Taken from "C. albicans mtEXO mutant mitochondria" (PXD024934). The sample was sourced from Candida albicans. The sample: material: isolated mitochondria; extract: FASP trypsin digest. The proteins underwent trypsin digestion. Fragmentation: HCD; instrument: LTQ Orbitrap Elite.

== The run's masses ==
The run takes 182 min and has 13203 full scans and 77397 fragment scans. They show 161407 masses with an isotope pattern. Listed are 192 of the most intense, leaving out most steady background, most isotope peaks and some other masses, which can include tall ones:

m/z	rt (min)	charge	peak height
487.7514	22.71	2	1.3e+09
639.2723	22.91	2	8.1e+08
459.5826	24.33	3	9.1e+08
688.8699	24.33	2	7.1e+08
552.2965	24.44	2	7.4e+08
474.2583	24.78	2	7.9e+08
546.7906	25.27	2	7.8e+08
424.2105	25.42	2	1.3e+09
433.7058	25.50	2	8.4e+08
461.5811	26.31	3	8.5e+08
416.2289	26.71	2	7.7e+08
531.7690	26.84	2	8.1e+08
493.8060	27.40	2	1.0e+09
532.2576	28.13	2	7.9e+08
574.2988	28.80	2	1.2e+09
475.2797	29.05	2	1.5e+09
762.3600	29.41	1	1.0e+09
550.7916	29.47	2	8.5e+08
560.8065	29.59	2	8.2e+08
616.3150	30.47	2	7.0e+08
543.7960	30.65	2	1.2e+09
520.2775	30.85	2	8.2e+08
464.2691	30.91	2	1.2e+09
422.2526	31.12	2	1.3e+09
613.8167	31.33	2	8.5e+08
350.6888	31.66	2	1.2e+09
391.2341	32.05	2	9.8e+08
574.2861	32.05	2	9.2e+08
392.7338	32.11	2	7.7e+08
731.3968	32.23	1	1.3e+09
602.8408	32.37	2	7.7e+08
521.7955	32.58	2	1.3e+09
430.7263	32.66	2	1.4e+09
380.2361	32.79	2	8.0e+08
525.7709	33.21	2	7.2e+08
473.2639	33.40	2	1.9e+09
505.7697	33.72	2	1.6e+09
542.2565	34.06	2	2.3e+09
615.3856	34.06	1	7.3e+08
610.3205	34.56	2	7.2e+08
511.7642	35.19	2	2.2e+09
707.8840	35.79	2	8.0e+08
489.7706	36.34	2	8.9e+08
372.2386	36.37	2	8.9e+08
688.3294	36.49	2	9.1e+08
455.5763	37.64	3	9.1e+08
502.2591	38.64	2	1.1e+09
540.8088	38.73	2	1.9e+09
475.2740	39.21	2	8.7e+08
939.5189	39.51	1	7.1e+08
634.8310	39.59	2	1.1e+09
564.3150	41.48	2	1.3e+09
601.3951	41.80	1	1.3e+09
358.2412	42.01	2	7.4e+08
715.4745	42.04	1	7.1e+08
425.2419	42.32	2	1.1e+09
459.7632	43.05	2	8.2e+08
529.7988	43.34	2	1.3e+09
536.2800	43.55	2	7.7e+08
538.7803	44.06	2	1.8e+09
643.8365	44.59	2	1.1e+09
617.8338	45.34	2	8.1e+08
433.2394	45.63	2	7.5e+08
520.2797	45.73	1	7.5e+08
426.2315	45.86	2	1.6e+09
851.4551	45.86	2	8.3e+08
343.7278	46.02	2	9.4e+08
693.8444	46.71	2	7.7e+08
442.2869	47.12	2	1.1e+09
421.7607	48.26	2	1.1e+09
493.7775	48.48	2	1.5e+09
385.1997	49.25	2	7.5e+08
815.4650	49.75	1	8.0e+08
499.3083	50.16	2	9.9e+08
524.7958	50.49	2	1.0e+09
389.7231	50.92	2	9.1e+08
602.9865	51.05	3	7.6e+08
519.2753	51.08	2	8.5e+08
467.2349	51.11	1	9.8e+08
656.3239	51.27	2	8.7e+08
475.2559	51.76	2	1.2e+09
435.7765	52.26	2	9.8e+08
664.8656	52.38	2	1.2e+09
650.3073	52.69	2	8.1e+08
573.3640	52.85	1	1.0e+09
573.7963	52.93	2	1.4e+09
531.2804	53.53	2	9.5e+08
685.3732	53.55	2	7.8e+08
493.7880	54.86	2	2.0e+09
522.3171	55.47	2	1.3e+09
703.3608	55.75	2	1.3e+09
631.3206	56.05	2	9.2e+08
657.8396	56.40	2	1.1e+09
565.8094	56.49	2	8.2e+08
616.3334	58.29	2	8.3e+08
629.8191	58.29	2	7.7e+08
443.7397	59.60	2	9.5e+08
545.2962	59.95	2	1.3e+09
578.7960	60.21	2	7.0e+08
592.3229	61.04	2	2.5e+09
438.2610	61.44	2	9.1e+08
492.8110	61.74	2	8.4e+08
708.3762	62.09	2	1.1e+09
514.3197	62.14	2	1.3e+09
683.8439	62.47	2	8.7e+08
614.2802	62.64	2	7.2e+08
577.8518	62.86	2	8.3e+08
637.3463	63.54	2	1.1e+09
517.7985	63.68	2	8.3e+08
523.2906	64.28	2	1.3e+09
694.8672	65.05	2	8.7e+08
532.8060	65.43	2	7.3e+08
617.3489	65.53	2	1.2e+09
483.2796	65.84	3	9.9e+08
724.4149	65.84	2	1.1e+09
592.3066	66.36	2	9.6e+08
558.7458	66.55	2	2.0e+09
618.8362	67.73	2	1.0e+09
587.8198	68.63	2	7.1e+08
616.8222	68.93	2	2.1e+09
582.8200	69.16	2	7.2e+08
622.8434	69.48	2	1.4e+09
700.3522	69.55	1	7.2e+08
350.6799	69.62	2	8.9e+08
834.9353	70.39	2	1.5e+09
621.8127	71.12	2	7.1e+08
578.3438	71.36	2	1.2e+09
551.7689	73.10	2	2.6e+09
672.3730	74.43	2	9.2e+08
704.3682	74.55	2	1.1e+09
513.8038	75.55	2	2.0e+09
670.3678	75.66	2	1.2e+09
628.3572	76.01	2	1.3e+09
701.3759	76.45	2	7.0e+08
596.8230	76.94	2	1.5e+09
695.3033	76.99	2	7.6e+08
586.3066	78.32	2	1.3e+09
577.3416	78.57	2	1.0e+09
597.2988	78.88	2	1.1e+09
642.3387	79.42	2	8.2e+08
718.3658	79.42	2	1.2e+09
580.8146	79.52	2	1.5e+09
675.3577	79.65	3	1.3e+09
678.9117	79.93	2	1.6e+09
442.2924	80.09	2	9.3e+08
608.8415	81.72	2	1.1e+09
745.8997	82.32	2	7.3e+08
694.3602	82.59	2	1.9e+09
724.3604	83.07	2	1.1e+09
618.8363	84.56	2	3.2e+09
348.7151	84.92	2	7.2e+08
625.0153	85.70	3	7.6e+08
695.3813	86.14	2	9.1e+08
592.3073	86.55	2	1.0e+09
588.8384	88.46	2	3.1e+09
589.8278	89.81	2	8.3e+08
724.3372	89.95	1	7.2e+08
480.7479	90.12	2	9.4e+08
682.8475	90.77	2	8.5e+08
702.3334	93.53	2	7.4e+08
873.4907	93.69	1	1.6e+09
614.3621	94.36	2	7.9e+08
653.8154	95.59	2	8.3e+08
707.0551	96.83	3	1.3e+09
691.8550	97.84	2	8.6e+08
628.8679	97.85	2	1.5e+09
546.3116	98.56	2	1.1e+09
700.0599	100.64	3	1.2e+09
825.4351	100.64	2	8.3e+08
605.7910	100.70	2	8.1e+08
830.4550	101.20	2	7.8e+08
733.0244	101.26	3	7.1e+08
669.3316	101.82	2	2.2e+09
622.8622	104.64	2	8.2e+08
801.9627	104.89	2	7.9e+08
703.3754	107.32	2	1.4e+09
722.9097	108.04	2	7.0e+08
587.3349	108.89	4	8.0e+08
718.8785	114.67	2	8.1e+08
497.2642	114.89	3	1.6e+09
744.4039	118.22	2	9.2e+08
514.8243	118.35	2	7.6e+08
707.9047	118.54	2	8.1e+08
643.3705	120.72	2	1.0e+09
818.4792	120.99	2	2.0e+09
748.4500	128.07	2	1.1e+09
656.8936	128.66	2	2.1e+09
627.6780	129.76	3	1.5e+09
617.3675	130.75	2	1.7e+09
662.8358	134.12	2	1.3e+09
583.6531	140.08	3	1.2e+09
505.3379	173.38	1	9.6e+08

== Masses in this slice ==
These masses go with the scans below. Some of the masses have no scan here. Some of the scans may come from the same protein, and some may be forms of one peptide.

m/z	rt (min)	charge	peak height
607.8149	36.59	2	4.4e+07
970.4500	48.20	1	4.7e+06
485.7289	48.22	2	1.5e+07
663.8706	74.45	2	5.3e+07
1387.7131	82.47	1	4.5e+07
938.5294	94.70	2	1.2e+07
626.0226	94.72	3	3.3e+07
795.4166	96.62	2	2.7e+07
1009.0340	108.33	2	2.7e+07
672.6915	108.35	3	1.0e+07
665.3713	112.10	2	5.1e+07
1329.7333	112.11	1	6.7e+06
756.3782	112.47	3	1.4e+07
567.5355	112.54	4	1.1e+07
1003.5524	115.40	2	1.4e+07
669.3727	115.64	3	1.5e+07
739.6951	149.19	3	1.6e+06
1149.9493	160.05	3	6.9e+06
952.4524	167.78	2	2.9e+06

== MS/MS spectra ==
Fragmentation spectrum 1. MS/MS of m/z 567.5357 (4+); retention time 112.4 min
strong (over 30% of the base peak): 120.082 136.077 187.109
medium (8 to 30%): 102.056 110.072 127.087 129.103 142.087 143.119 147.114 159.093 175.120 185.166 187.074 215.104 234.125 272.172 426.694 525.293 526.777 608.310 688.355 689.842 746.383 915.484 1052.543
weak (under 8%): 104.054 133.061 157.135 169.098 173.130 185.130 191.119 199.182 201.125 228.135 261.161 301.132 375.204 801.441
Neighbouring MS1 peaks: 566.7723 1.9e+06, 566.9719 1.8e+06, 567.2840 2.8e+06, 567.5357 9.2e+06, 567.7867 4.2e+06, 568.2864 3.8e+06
Peak assignments:
175.120,y_1
525.293,y_4
688.355,y_5
801.441,y_6
915.484,y_7
1052.543,y_8
526.777,y_8 2+
608.310,y_9 2+
689.842,y_10 2+
746.383,y_11 2+
215.104,b_2
187.109,a_2
187.074,int. EG
228.135,int. LN
261.161,int. FL
301.132,int. YH
375.204,int. LNF
102.056,immonium E
110.072,immonium H
120.082,immonium F
136.077,immonium Y
Plausible peptides:
1. DVEGLNFLYYHNLYHNVR with an M+1 precursor | almost certain

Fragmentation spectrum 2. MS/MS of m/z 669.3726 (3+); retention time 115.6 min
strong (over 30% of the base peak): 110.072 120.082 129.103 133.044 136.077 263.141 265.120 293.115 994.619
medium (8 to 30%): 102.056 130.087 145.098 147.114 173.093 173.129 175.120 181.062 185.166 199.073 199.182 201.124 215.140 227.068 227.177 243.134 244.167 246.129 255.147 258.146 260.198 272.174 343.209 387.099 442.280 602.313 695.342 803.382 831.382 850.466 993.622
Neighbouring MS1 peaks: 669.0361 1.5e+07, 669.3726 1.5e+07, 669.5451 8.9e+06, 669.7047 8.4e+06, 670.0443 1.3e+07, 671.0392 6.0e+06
Peak assignments:
147.114,y_1
260.198,y_2
293.115,b_2
129.103,y_1-H2O
130.087,y_1-NH3
265.120,a_2
102.056,immonium E
136.077,immonium Y
Plausible peptides:
1. YELLEVNKNDLETALIK with an M+1 precursor | about even

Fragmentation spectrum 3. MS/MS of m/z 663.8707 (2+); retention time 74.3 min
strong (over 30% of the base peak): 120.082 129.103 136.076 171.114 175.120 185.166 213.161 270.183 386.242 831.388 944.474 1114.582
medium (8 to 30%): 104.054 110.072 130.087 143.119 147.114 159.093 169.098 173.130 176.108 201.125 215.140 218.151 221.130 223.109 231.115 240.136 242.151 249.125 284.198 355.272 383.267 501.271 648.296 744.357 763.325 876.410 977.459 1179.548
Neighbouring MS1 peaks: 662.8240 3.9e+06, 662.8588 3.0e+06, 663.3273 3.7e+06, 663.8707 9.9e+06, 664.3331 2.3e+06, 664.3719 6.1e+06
Peak assignments:
147.114,y_1
218.151,y_2
386.242,y_4
501.271,y_5
744.357,y_7
831.388,y_8
944.474,y_9
1114.582,y_11
213.161,b_2
270.183,b_3
383.267,b_4
129.103,y_1-H2O
130.087,y_1-NH3
201.125,y_2-NH3
185.166,a_2
355.272,a_4
143.119,int. GL-CO
169.098,int. PA
171.114,int. GL
240.136,int. PAA
284.198,int. GLL
Plausible peptides:
1. LVGLLSNEDPAAK | almost certain
Likely also present: FTVTLDETNER (2+, m/z 662.82): y_1 175.120, b_2 249.125, y_5 648.296, y_6 763.325, y_7 876.410, y_8 977.459

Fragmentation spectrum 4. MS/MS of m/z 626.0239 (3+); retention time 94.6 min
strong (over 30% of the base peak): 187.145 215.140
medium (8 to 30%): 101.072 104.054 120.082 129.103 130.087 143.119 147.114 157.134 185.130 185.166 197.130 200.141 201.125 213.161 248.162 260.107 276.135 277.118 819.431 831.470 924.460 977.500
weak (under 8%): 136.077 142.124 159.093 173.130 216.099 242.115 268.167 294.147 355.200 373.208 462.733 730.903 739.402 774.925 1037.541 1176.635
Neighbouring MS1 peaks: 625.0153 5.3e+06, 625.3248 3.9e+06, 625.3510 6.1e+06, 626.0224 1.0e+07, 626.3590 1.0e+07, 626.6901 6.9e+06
Peak assignments:
147.114,y_1
248.162,y_2
977.500,y_8
1176.635,y_10
739.402,y_13 2+
774.925,y_14 2+
831.470,y_15 2+
215.140,b_2
129.103,y_1-H2O
130.087,y_1-NH3
197.130,b_2-H2O
187.145,a_2
157.134,int. LA-CO
173.130,int. VT-CO
185.130,int. LA
200.141,int. AK
201.125,int. VT
276.135,int. FQ
373.208,int. LAST
101.072,immonium Q
120.082,immonium F
Plausible peptides:
1. TILASTIAKPFQEEVTK | highly likely

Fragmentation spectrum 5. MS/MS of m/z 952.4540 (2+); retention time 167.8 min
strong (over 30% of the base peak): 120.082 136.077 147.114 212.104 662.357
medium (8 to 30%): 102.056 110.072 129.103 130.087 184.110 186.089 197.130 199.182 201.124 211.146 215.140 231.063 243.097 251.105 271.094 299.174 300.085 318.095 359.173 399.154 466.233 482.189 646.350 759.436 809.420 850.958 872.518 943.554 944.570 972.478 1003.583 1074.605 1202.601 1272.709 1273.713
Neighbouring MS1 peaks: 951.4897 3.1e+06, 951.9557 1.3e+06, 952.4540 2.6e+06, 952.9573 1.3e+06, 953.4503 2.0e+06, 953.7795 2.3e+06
Peak assignments:
147.114,y_1
466.233,y_4
662.357,y_6
809.420,y_7
1202.601,y_10
231.063,b_2
318.095,b_3
129.103,y_1-H2O
130.087,y_1-NH3
300.085,b_3-H2O
399.154,b_4-H2O
197.130,int. PV
120.082,immonium F
136.077,immonium Y
Plausible peptides:
1. DDSVNGIMVYFPVFGDK with an M+1 precursor | more likely than not
2. DDSVN(deam)GIMVYFPVFGDK | less likely
A deamidated peptide is hard to tell from a heavier isotope of the unmodified one.

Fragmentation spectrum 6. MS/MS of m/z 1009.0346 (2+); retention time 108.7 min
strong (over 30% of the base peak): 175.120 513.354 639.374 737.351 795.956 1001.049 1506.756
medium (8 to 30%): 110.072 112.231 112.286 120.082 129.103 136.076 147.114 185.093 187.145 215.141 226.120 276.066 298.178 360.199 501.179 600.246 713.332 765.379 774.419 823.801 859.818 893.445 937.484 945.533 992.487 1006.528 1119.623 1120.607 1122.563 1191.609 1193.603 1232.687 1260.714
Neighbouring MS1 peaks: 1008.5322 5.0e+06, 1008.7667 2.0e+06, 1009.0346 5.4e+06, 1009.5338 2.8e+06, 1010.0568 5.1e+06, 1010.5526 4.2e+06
Peak assignments:
147.114,y_1
737.351,y_6
893.445,y_8
1006.528,y_9
1119.623,y_10
1232.687,y_11
129.103,y_1-H2O
136.076,immonium Y
Plausible peptides:
1. LAPQC(cam)DVIIIGVPSENYK with an M+1 precursor | highly likely

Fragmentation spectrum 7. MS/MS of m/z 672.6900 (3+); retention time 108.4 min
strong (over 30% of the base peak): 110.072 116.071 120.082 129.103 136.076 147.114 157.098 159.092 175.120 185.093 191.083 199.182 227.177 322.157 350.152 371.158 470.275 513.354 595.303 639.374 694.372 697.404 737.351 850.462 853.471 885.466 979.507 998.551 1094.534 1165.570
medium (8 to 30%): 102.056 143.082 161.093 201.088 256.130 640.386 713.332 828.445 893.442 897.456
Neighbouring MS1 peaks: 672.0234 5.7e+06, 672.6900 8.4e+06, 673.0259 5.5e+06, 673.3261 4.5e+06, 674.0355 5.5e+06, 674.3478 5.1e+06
Peak assignments:
147.114,y_1
737.351,y_6
893.442,y_8
897.456,b_8
129.103,y_1-H2O
102.056,immonium E
136.076,immonium Y
Plausible peptides:
1. LAPQC(cam)DVIIIGVPSENYK | about even

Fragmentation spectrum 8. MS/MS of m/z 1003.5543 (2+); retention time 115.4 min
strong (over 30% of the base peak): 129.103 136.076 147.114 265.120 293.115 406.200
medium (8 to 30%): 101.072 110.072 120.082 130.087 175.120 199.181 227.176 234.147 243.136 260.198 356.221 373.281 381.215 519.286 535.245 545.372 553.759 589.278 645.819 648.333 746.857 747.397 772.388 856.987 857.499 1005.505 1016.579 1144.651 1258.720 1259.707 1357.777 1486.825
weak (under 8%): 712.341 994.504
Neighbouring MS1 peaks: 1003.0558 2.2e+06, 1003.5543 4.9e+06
Peak assignments:
147.114,y_1
260.198,y_2
373.281,y_3
545.372,y_5
1016.579,y_9
1144.651,y_10
1258.720,y_11
1357.777,y_12
1486.825,y_13
856.987,y_15 2+
293.115,b_2
406.200,b_3
519.286,b_4
648.333,b_5
747.397,b_6
129.103,y_1-H2O
130.087,y_1-NH3
772.388,b_13-H2O 2+
265.120,a_2
199.181,int. LL-CO
227.176,int. LL
243.136,int. EL
356.221,int. ELL
136.076,immonium Y
Plausible peptides:
1. YELLEVNKNDLETALIK with an M+1 precursor | almost certain

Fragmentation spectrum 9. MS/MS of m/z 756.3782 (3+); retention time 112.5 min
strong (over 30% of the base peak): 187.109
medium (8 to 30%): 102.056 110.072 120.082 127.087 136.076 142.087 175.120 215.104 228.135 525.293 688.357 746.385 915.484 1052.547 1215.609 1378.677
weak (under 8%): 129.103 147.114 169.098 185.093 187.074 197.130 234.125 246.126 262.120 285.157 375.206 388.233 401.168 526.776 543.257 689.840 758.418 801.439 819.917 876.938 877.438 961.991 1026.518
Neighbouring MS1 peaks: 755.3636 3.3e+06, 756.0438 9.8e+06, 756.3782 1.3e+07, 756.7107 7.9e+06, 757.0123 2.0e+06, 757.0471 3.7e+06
Peak assignments:
175.120,y_1
388.233,y_3
525.293,y_4
688.357,y_5
801.439,y_6
915.484,y_7
1052.547,y_8
526.776,y_8 2+
1215.609,y_9
1378.677,y_10
689.840,y_10 2+
746.385,y_11 2+
819.917,y_12 2+
876.938,y_13 2+
961.991,y_15 2+
1026.518,y_16 2+
215.104,b_2
401.168,b_4
187.109,a_2
187.074,int. EG
228.135,int. LN
234.125,int. NF-CO
262.120,int. NF
285.157,int. GLN
375.206,int. LNF
102.056,immonium E
110.072,immonium H
120.082,immonium F
136.076,immonium Y
877.438,y_13 2+ 13C
Plausible peptides:
1. DVEGLNFLYYHNLYHNVR with an M+1 precursor | almost certain

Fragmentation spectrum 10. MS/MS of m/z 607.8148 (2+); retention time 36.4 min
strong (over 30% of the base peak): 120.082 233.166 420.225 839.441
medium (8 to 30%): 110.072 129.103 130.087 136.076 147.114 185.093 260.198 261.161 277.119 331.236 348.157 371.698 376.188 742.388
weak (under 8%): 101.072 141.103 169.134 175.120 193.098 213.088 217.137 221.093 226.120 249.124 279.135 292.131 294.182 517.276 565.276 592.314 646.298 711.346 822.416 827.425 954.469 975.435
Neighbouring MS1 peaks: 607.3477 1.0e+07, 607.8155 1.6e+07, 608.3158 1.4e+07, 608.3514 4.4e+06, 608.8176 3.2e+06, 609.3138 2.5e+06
Peak assignments:
147.114,y_1
517.276,y_4
742.388,y_6
371.698,y_6 2+
839.441,y_7
420.225,y_7 2+
954.469,y_8
261.161,b_2
376.188,b_3
129.103,y_1-H2O
130.087,y_1-NH3
822.416,y_7-NH3
233.166,a_2
185.093,int. DP-CO
213.088,int. DP
226.120,int. PQ
565.276,int. PPQNQ
101.072,immonium Q
120.082,immonium F
Plausible peptides:
1. FLDPPQNQQK | almost certain

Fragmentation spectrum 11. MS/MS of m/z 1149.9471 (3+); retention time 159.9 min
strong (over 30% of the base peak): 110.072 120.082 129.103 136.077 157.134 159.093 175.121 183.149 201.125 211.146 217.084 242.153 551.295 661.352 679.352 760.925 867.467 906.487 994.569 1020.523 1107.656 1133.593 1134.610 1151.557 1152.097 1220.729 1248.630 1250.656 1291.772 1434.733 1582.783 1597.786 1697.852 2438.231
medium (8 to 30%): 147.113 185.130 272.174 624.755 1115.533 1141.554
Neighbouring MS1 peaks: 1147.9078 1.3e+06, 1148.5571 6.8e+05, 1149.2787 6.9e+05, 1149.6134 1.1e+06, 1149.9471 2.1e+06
Peak assignments:
175.121,y_1
551.295,y_4
679.352,y_5
906.487,y_7
1020.523,y_8
1133.593,y_9
1248.630,y_10
1434.733,y_12
1597.786,y_13
217.084,b_2
994.569,b_10
1107.656,b_11
1220.729,b_12
1291.772,b_13
760.925,b_15 2+
661.352,y_5-H2O
157.134,int. LA-CO
183.149,int. PL-CO
185.130,int. LA
201.125,int. TV
211.146,int. PL
120.082,immonium F
136.077,immonium Y
Plausible peptides:
1. SEIVGRPLAALLANDGATVYSVDINNIQQFTR with an M+2 precursor | highly likely

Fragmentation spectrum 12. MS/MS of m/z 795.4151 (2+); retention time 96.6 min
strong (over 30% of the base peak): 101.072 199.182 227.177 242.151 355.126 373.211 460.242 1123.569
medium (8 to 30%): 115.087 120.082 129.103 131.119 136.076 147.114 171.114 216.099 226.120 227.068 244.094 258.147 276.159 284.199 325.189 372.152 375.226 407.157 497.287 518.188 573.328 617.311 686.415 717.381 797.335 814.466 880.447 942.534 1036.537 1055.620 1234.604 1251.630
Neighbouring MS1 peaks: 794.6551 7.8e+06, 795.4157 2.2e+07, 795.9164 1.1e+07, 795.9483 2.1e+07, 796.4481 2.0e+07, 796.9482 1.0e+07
Peak assignments:
147.114,y_1
276.159,y_2
373.211,y_3
460.242,y_4
573.328,y_5
686.415,y_6
814.466,y_7
942.534,y_8
1055.620,y_9
244.094,b_2
372.152,b_3
129.103,y_1-H2O
258.147,y_2-H2O
227.068,b_2-NH3
355.126,b_3-NH3
518.188,b_4-NH3
101.072,a_1
216.099,a_2
242.151,int. LQ
407.157,int. DQY
136.076,immonium Y
Plausible peptides:
1. QDQYLQQLISPEK | almost certain
Likely also present: LLIQSGVYDQVVEK (2+, m/z 795.94): b_2 227.177, y_3 375.226, y_6 717.381, y_7 880.447, y_9 1036.537, y_10 1123.569, y_11 1251.630

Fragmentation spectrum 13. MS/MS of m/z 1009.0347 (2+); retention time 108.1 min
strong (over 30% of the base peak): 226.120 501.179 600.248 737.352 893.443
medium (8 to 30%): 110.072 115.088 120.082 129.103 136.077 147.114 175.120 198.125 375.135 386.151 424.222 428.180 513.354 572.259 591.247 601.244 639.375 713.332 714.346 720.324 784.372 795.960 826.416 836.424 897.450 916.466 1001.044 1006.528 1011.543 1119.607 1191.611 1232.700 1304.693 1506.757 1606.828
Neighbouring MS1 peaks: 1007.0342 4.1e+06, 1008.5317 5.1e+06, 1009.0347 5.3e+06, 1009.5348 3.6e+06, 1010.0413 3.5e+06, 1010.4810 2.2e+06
Peak assignments:
147.114,y_1
424.222,y_3
737.352,y_6
836.424,y_7
893.443,y_8
1006.528,y_9
1119.607,y_10
1232.700,y_11
1606.828,y_14
916.466,y_16 2+
784.372,b_7
897.450,b_8
129.103,y_1-H2O
720.324,y_6-NH3
198.125,int. PQ-CO
226.120,int. PQ
375.135,int. C(cam)DV
386.151,int. PQC(cam)
428.180,int. PSEN
501.179,int. PQC(cam)D
591.247,int. PSENY
600.248,int. PQC(cam)DV
713.332,int. PQC(cam)DVI
136.077,immonium Y
Plausible peptides:
1. LAPQC(cam)DVIIIGVPSENYK with an M+1 precursor | almost certain

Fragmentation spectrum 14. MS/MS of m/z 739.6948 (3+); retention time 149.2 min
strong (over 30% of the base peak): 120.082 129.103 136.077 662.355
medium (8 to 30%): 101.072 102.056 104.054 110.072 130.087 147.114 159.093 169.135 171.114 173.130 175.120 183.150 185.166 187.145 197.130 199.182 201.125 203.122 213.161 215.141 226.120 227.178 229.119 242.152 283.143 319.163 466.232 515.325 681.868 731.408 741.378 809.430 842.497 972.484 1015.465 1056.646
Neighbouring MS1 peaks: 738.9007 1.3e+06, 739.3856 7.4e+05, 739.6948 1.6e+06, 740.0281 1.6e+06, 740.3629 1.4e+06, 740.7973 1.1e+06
Peak assignments:
147.114,y_1
319.163,y_3
466.232,y_4
662.355,y_6
809.430,y_7
972.484,y_8
1015.465,b_10
129.103,y_1-H2O
130.087,y_1-NH3
169.135,int. PV-CO
171.114,int. GI
197.130,int. PV
104.054,immonium M
120.082,immonium F
136.077,immonium Y
Plausible peptides:
1. ANKDDSVN(deam)GIMVYFPVFGDK | more likely than not
2. AN(deam)KDDSVNGIMVYFPVFGDK | less likely
The site of the modification is ambiguous.

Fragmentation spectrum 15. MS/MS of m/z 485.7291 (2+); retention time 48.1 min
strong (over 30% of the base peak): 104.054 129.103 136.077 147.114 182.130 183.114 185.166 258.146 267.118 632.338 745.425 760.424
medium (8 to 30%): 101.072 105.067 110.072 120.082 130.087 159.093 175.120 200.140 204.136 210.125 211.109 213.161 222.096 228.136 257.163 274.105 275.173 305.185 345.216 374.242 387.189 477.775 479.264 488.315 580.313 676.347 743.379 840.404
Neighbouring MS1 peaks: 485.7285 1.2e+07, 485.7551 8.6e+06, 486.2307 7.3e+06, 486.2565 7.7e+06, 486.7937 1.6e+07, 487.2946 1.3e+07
Peak assignments:
147.114,y_1
204.136,y_2
305.185,y_3
676.347,y_6
129.103,y_1-H2O
130.087,y_1-NH3
267.118,a_2
104.054,immonium M
136.077,immonium Y
159.093,immonium W
Plausible peptides:
1. MYANWTGK | almost certain

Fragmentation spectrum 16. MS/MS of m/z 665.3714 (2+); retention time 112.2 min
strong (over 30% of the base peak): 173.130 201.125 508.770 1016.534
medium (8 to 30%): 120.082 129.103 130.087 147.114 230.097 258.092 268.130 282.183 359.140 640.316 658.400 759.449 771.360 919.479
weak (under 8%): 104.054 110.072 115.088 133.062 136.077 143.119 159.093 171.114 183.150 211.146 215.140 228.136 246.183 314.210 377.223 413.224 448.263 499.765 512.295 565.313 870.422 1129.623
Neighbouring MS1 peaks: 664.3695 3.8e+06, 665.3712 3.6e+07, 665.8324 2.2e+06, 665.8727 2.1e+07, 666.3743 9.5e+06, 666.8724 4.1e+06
Peak assignments:
147.114,y_1
246.183,y_2
377.223,y_3
448.263,y_4
658.400,y_6
759.449,y_7
919.479,y_8
1016.534,y_9
508.770,y_9 2+
1129.623,y_10
565.313,y_10 2+
201.125,b_2
314.210,b_3
129.103,y_1-H2O
130.087,y_1-NH3
499.765,y_9-H2O 2+
173.130,a_2
183.150,int. LP-CO
211.146,int. LP
230.097,int. PC(cam)-CO
258.092,int. PC(cam)
282.183,int. PLA
359.140,int. PC(cam)T
413.224,int. PLAM
512.295,int. PLAMV
640.316,int. PC(cam)TPLA
104.054,immonium M
Plausible peptides:
1. SILPC(cam)TPLAMVK | almost certain

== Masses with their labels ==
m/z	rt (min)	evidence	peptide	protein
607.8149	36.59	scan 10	FLDPPQNQQK	Methylenetetrahydrofolate dehydrogenase [NAD(+)] (A0A1D8PM44)
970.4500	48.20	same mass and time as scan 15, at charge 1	MYANWTGK	Methylenetetrahydrofolate dehydrogenase [NAD(+)] (A0A1D8PM44)
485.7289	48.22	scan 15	MYANWTGK	Methylenetetrahydrofolate dehydrogenase [NAD(+)] (A0A1D8PM44)
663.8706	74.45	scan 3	LVGLLSNEDPAAK	Methylenetetrahydrofolate dehydrogenase [NAD(+)] (A0A1D8PM44)
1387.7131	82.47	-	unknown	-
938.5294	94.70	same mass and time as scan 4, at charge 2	TILASTIAKPFQEEVTK	Methylenetetrahydrofolate dehydrogenase [NAD(+)] (A0A1D8PM44)
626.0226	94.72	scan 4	TILASTIAKPFQEEVTK	Methylenetetrahydrofolate dehydrogenase [NAD(+)] (A0A1D8PM44)
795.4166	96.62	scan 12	QDQYLQQLISPEK	Methylenetetrahydrofolate dehydrogenase [NAD(+)] (A0A1D8PM44)
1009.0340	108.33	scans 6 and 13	LAPQC(cam)DVIIIGVPSENYK with an M+1 precursor	a variant or close relative of Methylenetetrahydrofolate dehydrogenase [NAD(+)] (A0A1D8PM44)
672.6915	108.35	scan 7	LAPQC(cam)DVIIIGVPSENYK (uncertain)	a variant or close relative of Methylenetetrahydrofolate dehydrogenase [NAD(+)] (A0A1D8PM44), if the peptide is right
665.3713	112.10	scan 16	SILPC(cam)TPLAMVK	Methylenetetrahydrofolate dehydrogenase [NAD(+)] (A0A1D8PM44)
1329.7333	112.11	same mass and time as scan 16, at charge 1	SILPC(cam)TPLAMVK	Methylenetetrahydrofolate dehydrogenase [NAD(+)] (A0A1D8PM44)
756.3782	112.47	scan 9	DVEGLNFLYYHNLYHNVR with an M+1 precursor	Methylenetetrahydrofolate dehydrogenase [NAD(+)] (A0A1D8PM44)
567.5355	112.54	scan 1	DVEGLNFLYYHNLYHNVR with an M+1 precursor	Methylenetetrahydrofolate dehydrogenase [NAD(+)] (A0A1D8PM44)
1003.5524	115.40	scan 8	YELLEVNKNDLETALIK with an M+1 precursor	Methylenetetrahydrofolate dehydrogenase [NAD(+)] (A0A1D8PM44)
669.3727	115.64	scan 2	YELLEVNKNDLETALIK with an M+1 precursor (uncertain)	Methylenetetrahydrofolate dehydrogenase [NAD(+)] (A0A1D8PM44), if the peptide is right
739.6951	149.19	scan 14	ANKDDSVN(deam)GIMVYFPVFGDK (site uncertain)	Methylenetetrahydrofolate dehydrogenase [NAD(+)] (A0A1D8PM44)
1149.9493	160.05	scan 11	SEIVGRPLAALLANDGATVYSVDINNIQQFTR with an M+2 precursor	Methylenetetrahydrofolate dehydrogenase [NAD(+)] (A0A1D8PM44)
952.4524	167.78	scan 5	DDSVNGIMVYFPVFGDK with an M+1 precursor (uncertain)	Methylenetetrahydrofolate dehydrogenase [NAD(+)] (A0A1D8PM44)

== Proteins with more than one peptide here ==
- Scans 1, 3, 4, 5, 6, 8, 9, 10, 11, 12, 13, 14, 15 and 16: 12 peptides of Methylenetetrahydrofolate dehydrogenase [NAD(+)] (CAALFM_C404720WA, A0A1D8PM44) or of its close relatives. Scans 2 and 7 may belong here too.